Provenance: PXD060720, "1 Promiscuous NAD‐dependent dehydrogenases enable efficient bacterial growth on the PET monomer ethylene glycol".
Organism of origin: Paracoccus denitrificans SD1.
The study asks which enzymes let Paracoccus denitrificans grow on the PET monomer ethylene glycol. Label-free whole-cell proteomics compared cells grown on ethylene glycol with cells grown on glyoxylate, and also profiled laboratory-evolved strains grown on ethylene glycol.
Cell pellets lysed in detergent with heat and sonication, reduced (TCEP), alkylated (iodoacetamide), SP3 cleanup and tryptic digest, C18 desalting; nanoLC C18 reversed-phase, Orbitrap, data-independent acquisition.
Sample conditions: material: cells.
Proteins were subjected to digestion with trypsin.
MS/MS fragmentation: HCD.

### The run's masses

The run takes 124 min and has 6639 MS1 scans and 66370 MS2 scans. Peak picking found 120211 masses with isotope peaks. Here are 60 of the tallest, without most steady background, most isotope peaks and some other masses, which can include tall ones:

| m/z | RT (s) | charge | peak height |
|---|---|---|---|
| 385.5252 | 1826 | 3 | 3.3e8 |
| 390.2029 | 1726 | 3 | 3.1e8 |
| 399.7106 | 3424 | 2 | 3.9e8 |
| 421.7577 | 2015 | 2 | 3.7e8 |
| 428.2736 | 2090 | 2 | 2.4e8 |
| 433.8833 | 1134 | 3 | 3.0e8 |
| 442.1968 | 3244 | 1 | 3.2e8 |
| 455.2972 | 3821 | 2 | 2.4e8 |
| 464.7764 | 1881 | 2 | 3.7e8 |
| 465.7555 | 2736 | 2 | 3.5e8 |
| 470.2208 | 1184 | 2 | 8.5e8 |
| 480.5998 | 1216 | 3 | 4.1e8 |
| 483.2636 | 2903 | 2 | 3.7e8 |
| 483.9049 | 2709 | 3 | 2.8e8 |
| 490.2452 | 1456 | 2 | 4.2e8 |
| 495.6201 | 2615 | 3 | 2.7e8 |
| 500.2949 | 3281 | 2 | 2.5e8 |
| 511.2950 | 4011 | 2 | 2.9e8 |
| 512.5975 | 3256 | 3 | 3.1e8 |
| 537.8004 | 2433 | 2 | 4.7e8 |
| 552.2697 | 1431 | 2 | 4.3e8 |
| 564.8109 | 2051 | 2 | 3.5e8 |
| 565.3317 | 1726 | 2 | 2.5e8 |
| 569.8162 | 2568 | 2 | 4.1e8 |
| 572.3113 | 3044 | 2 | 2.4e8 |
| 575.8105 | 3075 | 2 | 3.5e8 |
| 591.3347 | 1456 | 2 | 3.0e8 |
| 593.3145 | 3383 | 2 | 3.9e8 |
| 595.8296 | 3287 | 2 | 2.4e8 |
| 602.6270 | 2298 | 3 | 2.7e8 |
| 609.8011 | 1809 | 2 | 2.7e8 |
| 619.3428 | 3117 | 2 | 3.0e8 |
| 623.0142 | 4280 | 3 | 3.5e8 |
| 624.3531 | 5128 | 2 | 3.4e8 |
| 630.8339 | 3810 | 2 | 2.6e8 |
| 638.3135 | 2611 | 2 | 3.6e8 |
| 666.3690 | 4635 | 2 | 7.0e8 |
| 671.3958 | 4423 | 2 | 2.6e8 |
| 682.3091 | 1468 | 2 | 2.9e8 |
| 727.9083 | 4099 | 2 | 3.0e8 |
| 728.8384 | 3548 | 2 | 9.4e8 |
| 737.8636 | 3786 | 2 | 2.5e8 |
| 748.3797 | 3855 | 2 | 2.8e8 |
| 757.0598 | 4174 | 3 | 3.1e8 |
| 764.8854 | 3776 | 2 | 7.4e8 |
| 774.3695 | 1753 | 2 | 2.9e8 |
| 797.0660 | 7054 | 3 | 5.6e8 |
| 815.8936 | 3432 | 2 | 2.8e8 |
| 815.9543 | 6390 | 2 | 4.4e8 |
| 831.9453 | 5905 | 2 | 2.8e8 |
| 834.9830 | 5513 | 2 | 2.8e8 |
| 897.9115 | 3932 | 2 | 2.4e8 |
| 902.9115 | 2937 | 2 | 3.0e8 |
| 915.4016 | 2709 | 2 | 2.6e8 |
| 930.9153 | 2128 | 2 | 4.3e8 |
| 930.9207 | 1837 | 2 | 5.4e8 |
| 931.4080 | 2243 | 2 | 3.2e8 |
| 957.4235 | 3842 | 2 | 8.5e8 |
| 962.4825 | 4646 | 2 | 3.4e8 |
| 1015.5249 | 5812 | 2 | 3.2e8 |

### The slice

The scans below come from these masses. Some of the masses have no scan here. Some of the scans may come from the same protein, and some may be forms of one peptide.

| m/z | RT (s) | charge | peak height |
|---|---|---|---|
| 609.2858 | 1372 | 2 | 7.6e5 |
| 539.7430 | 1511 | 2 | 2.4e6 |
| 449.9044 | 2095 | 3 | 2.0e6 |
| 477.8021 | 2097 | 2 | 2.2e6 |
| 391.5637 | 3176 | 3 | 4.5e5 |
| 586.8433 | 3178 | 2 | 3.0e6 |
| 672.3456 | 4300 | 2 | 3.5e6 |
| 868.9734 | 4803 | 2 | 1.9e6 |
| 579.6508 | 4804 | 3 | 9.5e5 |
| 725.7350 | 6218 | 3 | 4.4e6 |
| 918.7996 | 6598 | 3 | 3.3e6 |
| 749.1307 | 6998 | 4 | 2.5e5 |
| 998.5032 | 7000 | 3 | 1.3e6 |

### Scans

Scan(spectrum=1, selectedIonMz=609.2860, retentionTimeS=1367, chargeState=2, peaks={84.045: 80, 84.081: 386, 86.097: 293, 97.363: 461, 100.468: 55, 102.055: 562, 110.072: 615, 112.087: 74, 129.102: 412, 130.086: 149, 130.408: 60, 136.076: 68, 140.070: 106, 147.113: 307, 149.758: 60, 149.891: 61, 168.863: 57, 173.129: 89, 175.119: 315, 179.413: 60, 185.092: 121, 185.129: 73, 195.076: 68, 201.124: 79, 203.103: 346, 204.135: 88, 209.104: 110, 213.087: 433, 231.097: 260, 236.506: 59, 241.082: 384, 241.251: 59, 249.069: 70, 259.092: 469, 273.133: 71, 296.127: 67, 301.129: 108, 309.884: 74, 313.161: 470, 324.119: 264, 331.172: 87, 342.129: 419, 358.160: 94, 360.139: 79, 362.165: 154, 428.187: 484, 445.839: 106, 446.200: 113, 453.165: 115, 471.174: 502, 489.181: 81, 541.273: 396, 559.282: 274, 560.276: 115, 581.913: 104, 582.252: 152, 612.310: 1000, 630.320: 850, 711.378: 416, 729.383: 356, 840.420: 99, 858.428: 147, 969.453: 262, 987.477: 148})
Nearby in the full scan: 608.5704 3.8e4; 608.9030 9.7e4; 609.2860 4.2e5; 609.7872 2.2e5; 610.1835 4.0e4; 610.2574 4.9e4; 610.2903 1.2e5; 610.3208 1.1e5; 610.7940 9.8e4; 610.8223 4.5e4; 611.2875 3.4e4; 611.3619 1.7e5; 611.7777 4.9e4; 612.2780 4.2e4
Leading candidate: unassigned

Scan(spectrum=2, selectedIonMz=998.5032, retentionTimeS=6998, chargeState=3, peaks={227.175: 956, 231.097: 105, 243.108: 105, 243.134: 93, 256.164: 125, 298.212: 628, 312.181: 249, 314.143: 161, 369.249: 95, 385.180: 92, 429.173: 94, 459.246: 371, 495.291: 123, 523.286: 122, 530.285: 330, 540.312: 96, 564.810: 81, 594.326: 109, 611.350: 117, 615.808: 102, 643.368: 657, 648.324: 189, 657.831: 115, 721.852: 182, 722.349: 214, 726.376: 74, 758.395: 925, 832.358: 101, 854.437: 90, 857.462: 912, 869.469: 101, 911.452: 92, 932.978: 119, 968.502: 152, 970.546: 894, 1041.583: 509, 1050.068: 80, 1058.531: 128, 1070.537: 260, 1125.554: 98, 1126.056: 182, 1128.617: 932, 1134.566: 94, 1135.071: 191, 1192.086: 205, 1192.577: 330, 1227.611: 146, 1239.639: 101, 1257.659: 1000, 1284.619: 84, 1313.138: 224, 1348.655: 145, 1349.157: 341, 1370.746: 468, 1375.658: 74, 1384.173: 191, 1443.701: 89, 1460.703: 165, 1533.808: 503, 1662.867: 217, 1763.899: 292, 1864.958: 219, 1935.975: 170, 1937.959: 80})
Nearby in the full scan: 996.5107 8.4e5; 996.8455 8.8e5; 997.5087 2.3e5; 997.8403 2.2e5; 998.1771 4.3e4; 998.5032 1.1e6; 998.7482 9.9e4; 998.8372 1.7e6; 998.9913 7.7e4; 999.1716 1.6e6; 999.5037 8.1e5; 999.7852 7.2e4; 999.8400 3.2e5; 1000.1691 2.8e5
Leading candidate: ILAAGNADQGFATTEYLESALVDLAFHR
How sure: confident, 99%
Other possibilities: none close
Annotation: 1257.66 (y11) | 227.18 (b2) | 1128.62 (y10) | 758.40 (y6) | 857.46 (y7) | 970.55 (y8) | 643.37 (y5) | 298.21 (b3) | 1041.58 (y9) | 1533.81 (y13) | 1370.75 (y12) | 459.25 (y3) | 1349.16 (y25++ isotope) | 530.29 (y4) | 1763.90 (y15) | 1070.54 (y19++) | 312.18 (y2) | 1313.14 (y24++) | 1864.96 (y16) | 1662.87 (y14) | 1192.09 (y21++) | 1384.17 (y26++) | 1135.07 (y20++ isotope) | 1126.06 (y20-NH3++) | 1935.98 (y17) | 1460.70 (b15) | 968.50 (y17++) | 1227.61 (y22++) | 1348.66 (y25++) | 1058.53 (b11) | 256.16 (int. LAA) | 523.29 (b6-NH3) | 932.98 (y16++) | 611.35 (b7) | 594.33 (b7-NH3) | 231.10 (int. TE) | 243.11 (int. AGN) | 1239.64 (y11-H2O) | 1125.55 (y20-H2O++) | 540.31 (b6) | 369.25 (b4) | 429.17 (int. NADQ) | 1134.57 (y20++) | 243.13 (int. LE) | 911.45 (b10) | 854.44 (b9) | 1284.62 (y23++) | 564.81 (y10++) | 1375.66 (y26-NH3++) | 726.38 (b8)

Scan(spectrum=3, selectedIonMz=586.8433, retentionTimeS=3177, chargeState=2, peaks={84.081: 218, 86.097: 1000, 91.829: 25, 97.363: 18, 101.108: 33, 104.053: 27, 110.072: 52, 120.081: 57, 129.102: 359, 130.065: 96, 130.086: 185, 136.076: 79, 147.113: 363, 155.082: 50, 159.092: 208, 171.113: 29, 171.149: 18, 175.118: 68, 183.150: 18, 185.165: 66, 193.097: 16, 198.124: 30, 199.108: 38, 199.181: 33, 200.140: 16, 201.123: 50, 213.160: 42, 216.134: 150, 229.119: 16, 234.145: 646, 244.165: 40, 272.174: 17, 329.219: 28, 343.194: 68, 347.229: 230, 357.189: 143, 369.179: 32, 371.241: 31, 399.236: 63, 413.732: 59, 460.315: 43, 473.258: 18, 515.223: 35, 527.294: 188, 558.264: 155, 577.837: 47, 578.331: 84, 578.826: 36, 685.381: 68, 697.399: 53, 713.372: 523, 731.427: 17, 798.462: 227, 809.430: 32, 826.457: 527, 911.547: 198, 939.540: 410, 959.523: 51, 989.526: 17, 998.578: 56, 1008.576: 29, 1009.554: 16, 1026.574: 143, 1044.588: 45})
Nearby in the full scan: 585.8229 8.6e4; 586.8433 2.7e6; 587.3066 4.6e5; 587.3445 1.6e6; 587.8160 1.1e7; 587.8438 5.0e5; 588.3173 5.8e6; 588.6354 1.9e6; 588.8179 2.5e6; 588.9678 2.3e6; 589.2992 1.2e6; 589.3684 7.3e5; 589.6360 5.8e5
Leading candidate: RLEQWILSK
How sure: confident, 99%
Other possibilities: none close
Annotation: 86.10 (L/I immonium) | 234.15 (y2) | 826.46 (b6) | 713.37 (b5) | 939.54 (b7) | 147.11 (y1) | 129.10 (y1-H2O) | 347.23 (y3) | 798.46 (a6) | 84.08 (K-NH3 immonium) | 159.09 (W immonium) | 911.55 (a7) | 527.29 (b4) | 130.09 (y1-NH3) | 216.13 (y2-H2O) | 357.19 (b5++) | 1026.57 (b8) | 578.33 (parent-NH3++) | 685.38 (a5) | 399.24 (b3) | 413.73 (b6++) | 998.58 (a8) | 201.12 (int. LS) | 577.84 (parent-H2O++) | 460.32 (y4) | 101.11 (K immonium) | 809.43 (b6-NH3) | 371.24 (a3) | 329.22 (y3-H2O) | 1009.55 (b8-NH3)

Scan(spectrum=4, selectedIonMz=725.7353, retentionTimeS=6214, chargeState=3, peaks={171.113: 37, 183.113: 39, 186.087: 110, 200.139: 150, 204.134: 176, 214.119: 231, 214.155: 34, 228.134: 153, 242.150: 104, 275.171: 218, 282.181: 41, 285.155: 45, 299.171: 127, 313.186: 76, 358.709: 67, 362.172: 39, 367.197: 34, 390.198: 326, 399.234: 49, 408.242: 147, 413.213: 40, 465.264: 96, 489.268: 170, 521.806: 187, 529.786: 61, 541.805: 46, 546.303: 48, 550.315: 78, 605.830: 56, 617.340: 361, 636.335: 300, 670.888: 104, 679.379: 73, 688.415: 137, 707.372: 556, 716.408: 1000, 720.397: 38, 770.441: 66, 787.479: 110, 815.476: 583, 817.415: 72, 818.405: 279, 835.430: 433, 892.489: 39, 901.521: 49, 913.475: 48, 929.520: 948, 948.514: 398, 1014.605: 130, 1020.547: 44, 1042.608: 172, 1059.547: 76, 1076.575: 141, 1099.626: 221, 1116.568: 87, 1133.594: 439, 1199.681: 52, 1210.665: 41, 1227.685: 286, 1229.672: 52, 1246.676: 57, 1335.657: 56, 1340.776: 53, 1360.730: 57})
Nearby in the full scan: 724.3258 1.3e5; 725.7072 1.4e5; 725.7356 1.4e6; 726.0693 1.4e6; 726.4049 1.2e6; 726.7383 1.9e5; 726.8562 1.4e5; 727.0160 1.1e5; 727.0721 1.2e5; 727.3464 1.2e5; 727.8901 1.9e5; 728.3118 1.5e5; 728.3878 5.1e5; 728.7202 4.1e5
Leading candidate: unknown

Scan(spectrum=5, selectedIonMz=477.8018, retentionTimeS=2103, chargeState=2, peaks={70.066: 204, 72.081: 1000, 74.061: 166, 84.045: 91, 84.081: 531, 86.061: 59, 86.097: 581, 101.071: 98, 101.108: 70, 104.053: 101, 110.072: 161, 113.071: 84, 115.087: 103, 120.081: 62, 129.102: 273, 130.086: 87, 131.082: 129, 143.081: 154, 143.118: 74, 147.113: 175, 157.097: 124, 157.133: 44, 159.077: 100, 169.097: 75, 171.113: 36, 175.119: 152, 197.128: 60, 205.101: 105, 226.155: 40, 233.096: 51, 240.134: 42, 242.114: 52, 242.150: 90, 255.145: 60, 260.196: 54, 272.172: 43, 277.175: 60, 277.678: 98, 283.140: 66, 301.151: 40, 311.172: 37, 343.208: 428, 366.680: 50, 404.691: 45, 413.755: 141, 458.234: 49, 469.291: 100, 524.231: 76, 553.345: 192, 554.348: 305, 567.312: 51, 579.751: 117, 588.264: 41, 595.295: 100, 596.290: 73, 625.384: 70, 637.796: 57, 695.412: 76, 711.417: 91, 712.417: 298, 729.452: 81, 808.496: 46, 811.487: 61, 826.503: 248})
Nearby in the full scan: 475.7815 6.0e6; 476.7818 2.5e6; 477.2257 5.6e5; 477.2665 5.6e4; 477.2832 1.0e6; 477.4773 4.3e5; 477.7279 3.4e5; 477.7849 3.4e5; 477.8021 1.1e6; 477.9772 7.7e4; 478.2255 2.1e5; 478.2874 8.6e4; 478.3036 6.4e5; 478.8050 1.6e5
Leading candidate: KPGVEALLK
How sure: confident, 98%
Other possibilities: none close
Annotation: 72.08 (V immonium) | 86.10 (L/I immonium) | 84.08 (K-NH3 immonium) | 712.42 (y7-NH3) | 129.10 (y1-H2O) | 826.50 (y8) | 70.07 (P immonium) | 147.11 (y1) | 413.76 (y8++) | 469.29 (parent-NH3++) | 84.05 (E-H2O immonium) | 130.09 (y1-NH3) | 729.45 (y7) | 695.41 (b7) | 101.11 (a1) | 260.20 (y2) | 567.31 (int. PGVEAL) | 808.50 (b8) | 226.16 (b2)

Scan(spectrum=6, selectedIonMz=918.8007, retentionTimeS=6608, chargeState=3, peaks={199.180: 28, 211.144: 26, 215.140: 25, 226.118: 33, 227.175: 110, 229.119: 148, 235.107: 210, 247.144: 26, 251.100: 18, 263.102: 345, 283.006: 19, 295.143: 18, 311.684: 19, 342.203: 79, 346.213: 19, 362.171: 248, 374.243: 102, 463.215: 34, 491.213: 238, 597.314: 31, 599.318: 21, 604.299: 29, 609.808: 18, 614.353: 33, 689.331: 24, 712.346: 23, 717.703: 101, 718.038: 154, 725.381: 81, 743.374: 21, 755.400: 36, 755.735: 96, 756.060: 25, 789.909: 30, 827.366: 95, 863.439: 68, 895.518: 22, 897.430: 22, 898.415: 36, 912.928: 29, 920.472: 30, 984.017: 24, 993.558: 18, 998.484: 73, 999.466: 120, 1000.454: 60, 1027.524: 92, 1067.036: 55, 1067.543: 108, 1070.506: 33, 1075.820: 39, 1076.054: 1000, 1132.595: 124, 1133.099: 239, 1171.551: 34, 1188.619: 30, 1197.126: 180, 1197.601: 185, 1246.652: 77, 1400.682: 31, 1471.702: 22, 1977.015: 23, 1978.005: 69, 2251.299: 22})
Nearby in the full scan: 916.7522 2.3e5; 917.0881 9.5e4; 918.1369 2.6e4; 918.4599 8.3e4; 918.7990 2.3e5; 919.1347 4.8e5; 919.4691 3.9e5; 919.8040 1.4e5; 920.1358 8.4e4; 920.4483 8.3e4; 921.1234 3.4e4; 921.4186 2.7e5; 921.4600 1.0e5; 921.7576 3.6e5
Leading candidate: DFVELPSQLFEHWLERPEVLDR
How sure: fairly confident, 90%
Other possibilities: none close
Annotation: 1076.05 (y17++) | 263.10 (b2) | 362.17 (b3) | 1133.10 (y18++ isotope) | 491.21 (b4) | 235.11 (a2) | 1197.13 (y19++) | 229.12 (int. VE) | 1132.60 (y18++) | 1067.54 (y17-NH3++) | 1027.52 (y16++) | 725.38 (y11++) | 342.20 (int. VEL) | 1246.65 (y20++) | 863.44 (y13++) | 463.22 (a4) | 789.91 (y12++) | 604.30 (b5) | 247.14 (int. FV) | 211.14 (int. LP) | 984.02 (y15++)

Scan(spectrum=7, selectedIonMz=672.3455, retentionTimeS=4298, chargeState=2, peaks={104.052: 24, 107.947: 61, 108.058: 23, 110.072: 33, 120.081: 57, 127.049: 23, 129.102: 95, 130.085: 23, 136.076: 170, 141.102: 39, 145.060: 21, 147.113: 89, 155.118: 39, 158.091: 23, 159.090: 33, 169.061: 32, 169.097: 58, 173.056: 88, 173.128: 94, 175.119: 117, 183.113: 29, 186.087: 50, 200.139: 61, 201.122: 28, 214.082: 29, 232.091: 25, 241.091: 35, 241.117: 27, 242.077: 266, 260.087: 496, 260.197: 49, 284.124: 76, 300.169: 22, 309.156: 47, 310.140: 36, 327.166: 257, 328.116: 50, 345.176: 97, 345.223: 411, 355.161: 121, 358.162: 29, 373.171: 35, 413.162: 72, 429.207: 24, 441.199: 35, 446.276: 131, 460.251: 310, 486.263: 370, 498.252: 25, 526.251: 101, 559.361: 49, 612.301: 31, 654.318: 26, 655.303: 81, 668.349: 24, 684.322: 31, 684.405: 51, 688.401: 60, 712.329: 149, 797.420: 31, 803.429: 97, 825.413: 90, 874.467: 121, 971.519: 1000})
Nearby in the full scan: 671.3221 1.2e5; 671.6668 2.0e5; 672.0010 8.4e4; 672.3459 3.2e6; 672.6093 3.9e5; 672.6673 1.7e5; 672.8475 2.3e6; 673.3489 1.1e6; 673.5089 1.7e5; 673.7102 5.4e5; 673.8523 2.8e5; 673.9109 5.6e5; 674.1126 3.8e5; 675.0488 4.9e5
Leading candidate: GDSLPADELWLK
How sure: confident, 99%
Other possibilities: none close
Annotation: 971.52 (y8) | 260.09 (b3) | 486.26 (y8++) | 242.08 (b3-H2O) | 712.33 (int. PADELW) | 446.28 (y3) | 874.47 (y7) | 355.16 (b4-H2O) | 526.25 (int. PADEL) | 803.43 (y6) | 345.18 (a4) | 129.10 (y1-H2O) | 173.13 (int. SL-CO) | 147.11 (y1) | 173.06 (b2) | 284.12 (int. PAD) | 688.40 (y5) | 169.10 (int. PA) | 260.20 (y2) | 559.36 (y4) | 141.10 (int. PA-CO) | 373.17 (b4) | 159.09 (W immonium) | 183.11 (int. SL-H2O) | 358.16 (int. DEL) | 201.12 (int. SL) | 232.09 (a3) | 130.09 (y1-NH3) | 300.17 (int. LW) | 145.06 (a2)

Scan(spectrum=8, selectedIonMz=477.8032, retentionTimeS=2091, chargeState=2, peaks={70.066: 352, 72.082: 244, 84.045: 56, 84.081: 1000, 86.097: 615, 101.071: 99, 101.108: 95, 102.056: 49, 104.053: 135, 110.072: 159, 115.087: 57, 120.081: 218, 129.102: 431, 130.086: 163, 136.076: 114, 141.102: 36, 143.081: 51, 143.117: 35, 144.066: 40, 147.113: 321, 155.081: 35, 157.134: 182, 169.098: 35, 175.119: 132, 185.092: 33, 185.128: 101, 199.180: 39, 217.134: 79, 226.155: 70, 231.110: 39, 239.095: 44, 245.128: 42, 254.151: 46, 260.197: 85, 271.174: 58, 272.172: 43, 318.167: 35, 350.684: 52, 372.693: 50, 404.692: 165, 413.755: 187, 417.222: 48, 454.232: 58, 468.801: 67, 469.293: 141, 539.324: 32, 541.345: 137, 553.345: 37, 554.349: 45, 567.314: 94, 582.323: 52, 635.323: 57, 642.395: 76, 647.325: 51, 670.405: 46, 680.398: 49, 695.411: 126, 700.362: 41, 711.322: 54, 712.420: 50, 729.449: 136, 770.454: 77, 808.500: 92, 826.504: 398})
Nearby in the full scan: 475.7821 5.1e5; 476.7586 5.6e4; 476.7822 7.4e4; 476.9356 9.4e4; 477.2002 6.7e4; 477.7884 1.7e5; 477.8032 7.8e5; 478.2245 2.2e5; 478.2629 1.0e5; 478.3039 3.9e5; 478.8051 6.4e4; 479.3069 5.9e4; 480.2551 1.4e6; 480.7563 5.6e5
Same precursor as scan 5 and at about the same time. The peaks in common include that scan's b2, b7, b8, y1, y2, y7, y8 and y8++.
Leading candidate: KPGVEALLK
How sure: confident, 99%
Other possibilities: none close
Annotation: 84.08 (K-NH3 immonium) | 86.10 (L/I immonium) | 129.10 (y1-H2O) | 826.50 (y8) | 70.07 (P immonium) | 147.11 (y1) | 72.08 (V immonium) | 413.76 (y8++) | 157.13 (int. AL-CO) | 130.09 (y1-NH3) | 469.29 (parent-NH3++) | 729.45 (y7) | 695.41 (b7) | 185.13 (int. AL) | 101.11 (a1) | 567.31 (int. PGVEAL) | 808.50 (b8) | 260.20 (y2) | 226.16 (b2) | 468.80 (parent-H2O++) | 454.23 (int. PGVEA) | 84.05 (E-H2O immonium) | 582.32 (b6) | 712.42 (y7-NH3) | 102.06 (E immonium) | 254.15 (int. PGV) | 155.08 (int. PG)

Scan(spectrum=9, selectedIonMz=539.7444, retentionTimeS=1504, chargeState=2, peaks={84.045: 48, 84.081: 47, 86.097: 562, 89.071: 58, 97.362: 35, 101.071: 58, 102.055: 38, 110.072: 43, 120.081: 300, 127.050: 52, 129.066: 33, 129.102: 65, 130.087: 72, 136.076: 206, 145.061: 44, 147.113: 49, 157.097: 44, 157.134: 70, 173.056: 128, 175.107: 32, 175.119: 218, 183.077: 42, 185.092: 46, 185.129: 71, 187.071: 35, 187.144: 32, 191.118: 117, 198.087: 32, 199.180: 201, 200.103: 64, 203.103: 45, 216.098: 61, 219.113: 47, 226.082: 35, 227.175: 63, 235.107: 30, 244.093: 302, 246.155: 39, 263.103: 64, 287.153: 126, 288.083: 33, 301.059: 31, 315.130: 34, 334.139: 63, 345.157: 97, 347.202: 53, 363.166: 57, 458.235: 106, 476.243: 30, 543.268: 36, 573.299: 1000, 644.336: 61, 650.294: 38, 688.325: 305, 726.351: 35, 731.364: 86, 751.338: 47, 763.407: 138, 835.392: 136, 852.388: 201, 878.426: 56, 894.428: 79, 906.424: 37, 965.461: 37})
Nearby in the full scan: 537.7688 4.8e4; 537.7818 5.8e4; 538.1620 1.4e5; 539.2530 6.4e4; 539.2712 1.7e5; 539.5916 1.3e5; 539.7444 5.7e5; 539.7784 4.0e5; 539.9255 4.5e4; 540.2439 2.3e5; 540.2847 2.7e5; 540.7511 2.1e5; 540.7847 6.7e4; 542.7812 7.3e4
Leading candidate: GDAFDPETAR
How sure: confident, 99%
Other possibilities: none close
Annotation: 573.30 (y5) | 688.33 (y6) | 244.09 (b3) | 120.08 (F immonium) | 175.12 (y1) | 835.39 (y7) | 173.06 (b2) | 287.15 (y5++) | 191.12 (int. AF-CO) | 458.24 (y4-H2O) | 263.10 (int. FD) | 334.14 (int. DAF) | 216.10 (a3) | 347.20 (y3) | 84.05 (E-H2O immonium) | 219.11 (int. AF) | 145.06 (a2) | 246.16 (y2) | 102.06 (E immonium) | 906.42 (y8) | 226.08 (b3-H2O) | 187.07 (int. DA) | 476.24 (y4) | 235.11 (int. FD-CO)

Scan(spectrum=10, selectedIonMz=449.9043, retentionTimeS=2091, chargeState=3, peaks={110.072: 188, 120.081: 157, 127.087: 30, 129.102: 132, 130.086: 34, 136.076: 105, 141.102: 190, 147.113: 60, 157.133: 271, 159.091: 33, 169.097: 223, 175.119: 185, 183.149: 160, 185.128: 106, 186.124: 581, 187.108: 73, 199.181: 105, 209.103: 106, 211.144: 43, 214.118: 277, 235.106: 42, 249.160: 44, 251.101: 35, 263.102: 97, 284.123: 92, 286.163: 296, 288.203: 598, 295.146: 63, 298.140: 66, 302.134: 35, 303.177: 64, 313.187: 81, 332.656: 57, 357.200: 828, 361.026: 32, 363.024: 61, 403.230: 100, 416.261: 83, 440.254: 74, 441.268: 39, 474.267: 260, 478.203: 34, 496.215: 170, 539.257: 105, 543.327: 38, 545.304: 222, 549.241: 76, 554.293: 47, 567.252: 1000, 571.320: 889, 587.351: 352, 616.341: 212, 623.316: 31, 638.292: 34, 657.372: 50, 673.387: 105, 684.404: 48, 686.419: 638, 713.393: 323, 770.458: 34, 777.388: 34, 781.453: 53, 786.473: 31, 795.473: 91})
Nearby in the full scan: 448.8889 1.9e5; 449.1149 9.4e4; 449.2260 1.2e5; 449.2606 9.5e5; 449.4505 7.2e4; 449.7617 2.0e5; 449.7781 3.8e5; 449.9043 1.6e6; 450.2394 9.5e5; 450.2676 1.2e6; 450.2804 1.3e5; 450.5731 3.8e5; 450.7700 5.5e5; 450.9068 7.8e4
Leading candidate: HAETGAPLPADLR
How sure: confident, 99%
Other possibilities: none close
Annotation: 567.25 (b6) | 571.32 (y5) | 288.20 (y2) | 286.16 (y5++) | 474.27 (y4) | 110.07 (H immonium) | 175.12 (y1) | 496.22 (b5) | 209.10 (b2) | 539.26 (a6) | 403.23 (y3) | 284.12 (int. PAD) | 549.24 (b6-H2O) | 332.66 (b7++) | 781.45 (y7) | 684.40 (y6) | 554.29 (y5-NH3) | 302.13 (int. AET) | 777.39 (b8) | 478.20 (b5-H2O)
Likely also present: ALPAELAGR, charge 2, m/z 449.26; its peaks: 185.13 (b2) | 303.18 (y3) | 416.26 (y4) | 545.30 (y5) | 616.34 (y6) | 713.39 (y7)

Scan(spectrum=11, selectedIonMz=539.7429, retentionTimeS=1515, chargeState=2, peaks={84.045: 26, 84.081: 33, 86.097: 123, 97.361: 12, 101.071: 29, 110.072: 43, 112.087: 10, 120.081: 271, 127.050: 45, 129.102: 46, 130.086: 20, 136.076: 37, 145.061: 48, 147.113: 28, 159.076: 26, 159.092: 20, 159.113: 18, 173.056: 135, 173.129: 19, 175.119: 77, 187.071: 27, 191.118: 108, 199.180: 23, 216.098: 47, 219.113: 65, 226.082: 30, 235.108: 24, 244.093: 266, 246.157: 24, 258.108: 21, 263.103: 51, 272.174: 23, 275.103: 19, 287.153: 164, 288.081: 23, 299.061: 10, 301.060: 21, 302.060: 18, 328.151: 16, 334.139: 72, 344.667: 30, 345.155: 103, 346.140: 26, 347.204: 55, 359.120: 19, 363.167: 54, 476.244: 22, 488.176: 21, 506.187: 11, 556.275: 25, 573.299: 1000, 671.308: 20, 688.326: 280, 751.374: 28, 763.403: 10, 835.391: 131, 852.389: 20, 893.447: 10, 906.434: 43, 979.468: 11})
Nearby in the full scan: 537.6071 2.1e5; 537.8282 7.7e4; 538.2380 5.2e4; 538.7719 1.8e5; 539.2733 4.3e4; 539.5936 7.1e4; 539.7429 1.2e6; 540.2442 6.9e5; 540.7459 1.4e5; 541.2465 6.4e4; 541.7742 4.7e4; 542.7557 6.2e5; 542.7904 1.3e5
Same precursor as scan 9 and at about the same time. Shared peaks include scan 9's y2, y3, y4, y5, y5++, y6, y7 and y8.
Leading candidate: GDAFDPETAR
How sure: confident, 99%
Other possibilities: none close
Annotation: 573.30 (y5) | 688.33 (y6) | 120.08 (F immonium) | 244.09 (b3) | 287.15 (y5++) | 173.06 (b2) | 835.39 (y7) | 191.12 (int. AF-CO) | 175.12 (y1) | 334.14 (int. DAF) | 219.11 (int. AF) | 347.20 (y3) | 263.10 (int. FD) | 145.06 (a2) | 216.10 (a3) | 906.43 (y8) | 226.08 (b3-H2O) | 344.67 (y6++) | 187.07 (int. DA) | 84.05 (E-H2O immonium) | 159.08 (int. DA-CO) | 556.28 (y5-NH3) | 246.16 (y2) | 235.11 (int. FD-CO) | 476.24 (y4) | 488.18 (b5-H2O) | 328.15 (int. PET) | 506.19 (b5) | 112.09 (R-NH3 immonium)

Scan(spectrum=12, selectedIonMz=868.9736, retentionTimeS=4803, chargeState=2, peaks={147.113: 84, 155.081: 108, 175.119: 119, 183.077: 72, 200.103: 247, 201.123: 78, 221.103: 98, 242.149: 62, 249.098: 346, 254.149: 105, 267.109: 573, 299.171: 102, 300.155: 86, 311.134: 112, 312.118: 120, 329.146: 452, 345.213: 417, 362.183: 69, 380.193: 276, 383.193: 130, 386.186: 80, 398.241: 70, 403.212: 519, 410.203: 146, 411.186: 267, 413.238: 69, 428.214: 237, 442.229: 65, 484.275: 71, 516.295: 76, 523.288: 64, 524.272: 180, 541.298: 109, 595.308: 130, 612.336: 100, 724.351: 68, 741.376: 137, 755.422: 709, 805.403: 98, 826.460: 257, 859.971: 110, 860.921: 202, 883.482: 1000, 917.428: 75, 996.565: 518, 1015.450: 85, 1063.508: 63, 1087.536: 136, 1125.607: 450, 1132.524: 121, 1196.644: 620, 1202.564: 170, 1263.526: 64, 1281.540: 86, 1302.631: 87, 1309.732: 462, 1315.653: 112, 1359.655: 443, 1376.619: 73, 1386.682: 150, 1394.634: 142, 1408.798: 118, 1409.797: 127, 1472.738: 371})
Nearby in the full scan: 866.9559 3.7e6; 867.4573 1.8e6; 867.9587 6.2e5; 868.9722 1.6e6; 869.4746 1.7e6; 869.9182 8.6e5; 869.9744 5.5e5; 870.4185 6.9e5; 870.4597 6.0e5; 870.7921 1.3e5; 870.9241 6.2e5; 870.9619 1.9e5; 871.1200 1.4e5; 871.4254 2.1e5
Leading candidate: QAEVLAELGAPAAIPMR
How sure: confident, 99%
Other possibilities: none close
Annotation: 883.48 (y9) | 755.42 (y7) | 1196.64 (y12) | 403.21 (y3) | 996.57 (y10) | 1309.73 (y13) | 329.15 (b3) | 1125.61 (y11) | 411.19 (b4-NH3) | 826.46 (y8) | 200.10 (b2) | 428.21 (b4) | 524.27 (b5-NH3) | 410.20 (b4-H2O) | 741.38 (b7) | 595.31 (b6-NH3) | 1409.80 (y14 isotope) | 312.12 (b3-NH3) | 175.12 (y1) | 1408.80 (y14) | 311.13 (b3-H2O) | 859.97 (parent-H2O++) | 541.30 (b5) | 612.34 (b6) | 300.16 (int. AEV) | 386.19 (y3-NH3) | 516.30 (y4) | 183.08 (b2-NH3) | 413.24 (int. AEVL) | 724.35 (b7-NH3) | 523.29 (b5-H2O) | 242.15 (int. LGA)

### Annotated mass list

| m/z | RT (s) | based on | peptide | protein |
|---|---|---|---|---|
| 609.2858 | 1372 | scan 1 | unlabelled | - |
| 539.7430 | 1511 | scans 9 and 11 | GDAFDPETAR | Peptidyl-dipeptidase Dcp, Metallo peptidase, MEROPS family M03A (A1B3E3) |
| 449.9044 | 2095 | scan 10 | HAETGAPLPADLR | Peptidyl-dipeptidase Dcp, Metallo peptidase, MEROPS family M03A (A1B3E3) |
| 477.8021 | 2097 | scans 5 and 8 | KPGVEALLK | Peptidyl-dipeptidase Dcp, Metallo peptidase, MEROPS family M03A (A1B3E3) |
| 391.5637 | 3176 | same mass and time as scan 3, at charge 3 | RLEQWILSK | Peptidyl-dipeptidase Dcp, Metallo peptidase, MEROPS family M03A (A1B3E3) |
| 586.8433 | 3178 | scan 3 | RLEQWILSK | Peptidyl-dipeptidase Dcp, Metallo peptidase, MEROPS family M03A (A1B3E3) |
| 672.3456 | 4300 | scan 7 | GDSLPADELWLK | Peptidyl-dipeptidase Dcp, Metallo peptidase, MEROPS family M03A (A1B3E3) |
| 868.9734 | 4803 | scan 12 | QAEVLAELGAPAAIPMR | Peptidyl-dipeptidase Dcp, Metallo peptidase, MEROPS family M03A (A1B3E3) |
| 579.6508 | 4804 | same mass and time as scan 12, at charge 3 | QAEVLAELGAPAAIPMR | Peptidyl-dipeptidase Dcp, Metallo peptidase, MEROPS family M03A (A1B3E3) |
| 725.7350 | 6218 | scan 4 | unlabelled | - |
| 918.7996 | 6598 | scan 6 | DFVELPSQLFEHWLERPEVLDR | Peptidyl-dipeptidase Dcp, Metallo peptidase, MEROPS family M03A (A1B3E3) |
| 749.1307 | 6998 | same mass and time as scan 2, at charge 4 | ILAAGNADQGFATTEYLESALVDLAFHR | Peptidyl-dipeptidase Dcp, Metallo peptidase, MEROPS family M03A (A1B3E3) |
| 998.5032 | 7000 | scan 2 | ILAAGNADQGFATTEYLESALVDLAFHR | Peptidyl-dipeptidase Dcp, Metallo peptidase, MEROPS family M03A (A1B3E3) |

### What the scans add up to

- Scans 2, 3, 5, 6, 7, 8, 9, 10, 11 and 12: 8 peptides of Peptidyl-dipeptidase Dcp, Metallo peptidase, MEROPS family M03A (Pden_1944, A1B3E3). These scans cover residues 492-513, 517-529, 532-559, 570-586, 626-656 and 661-669 of its 678 residues.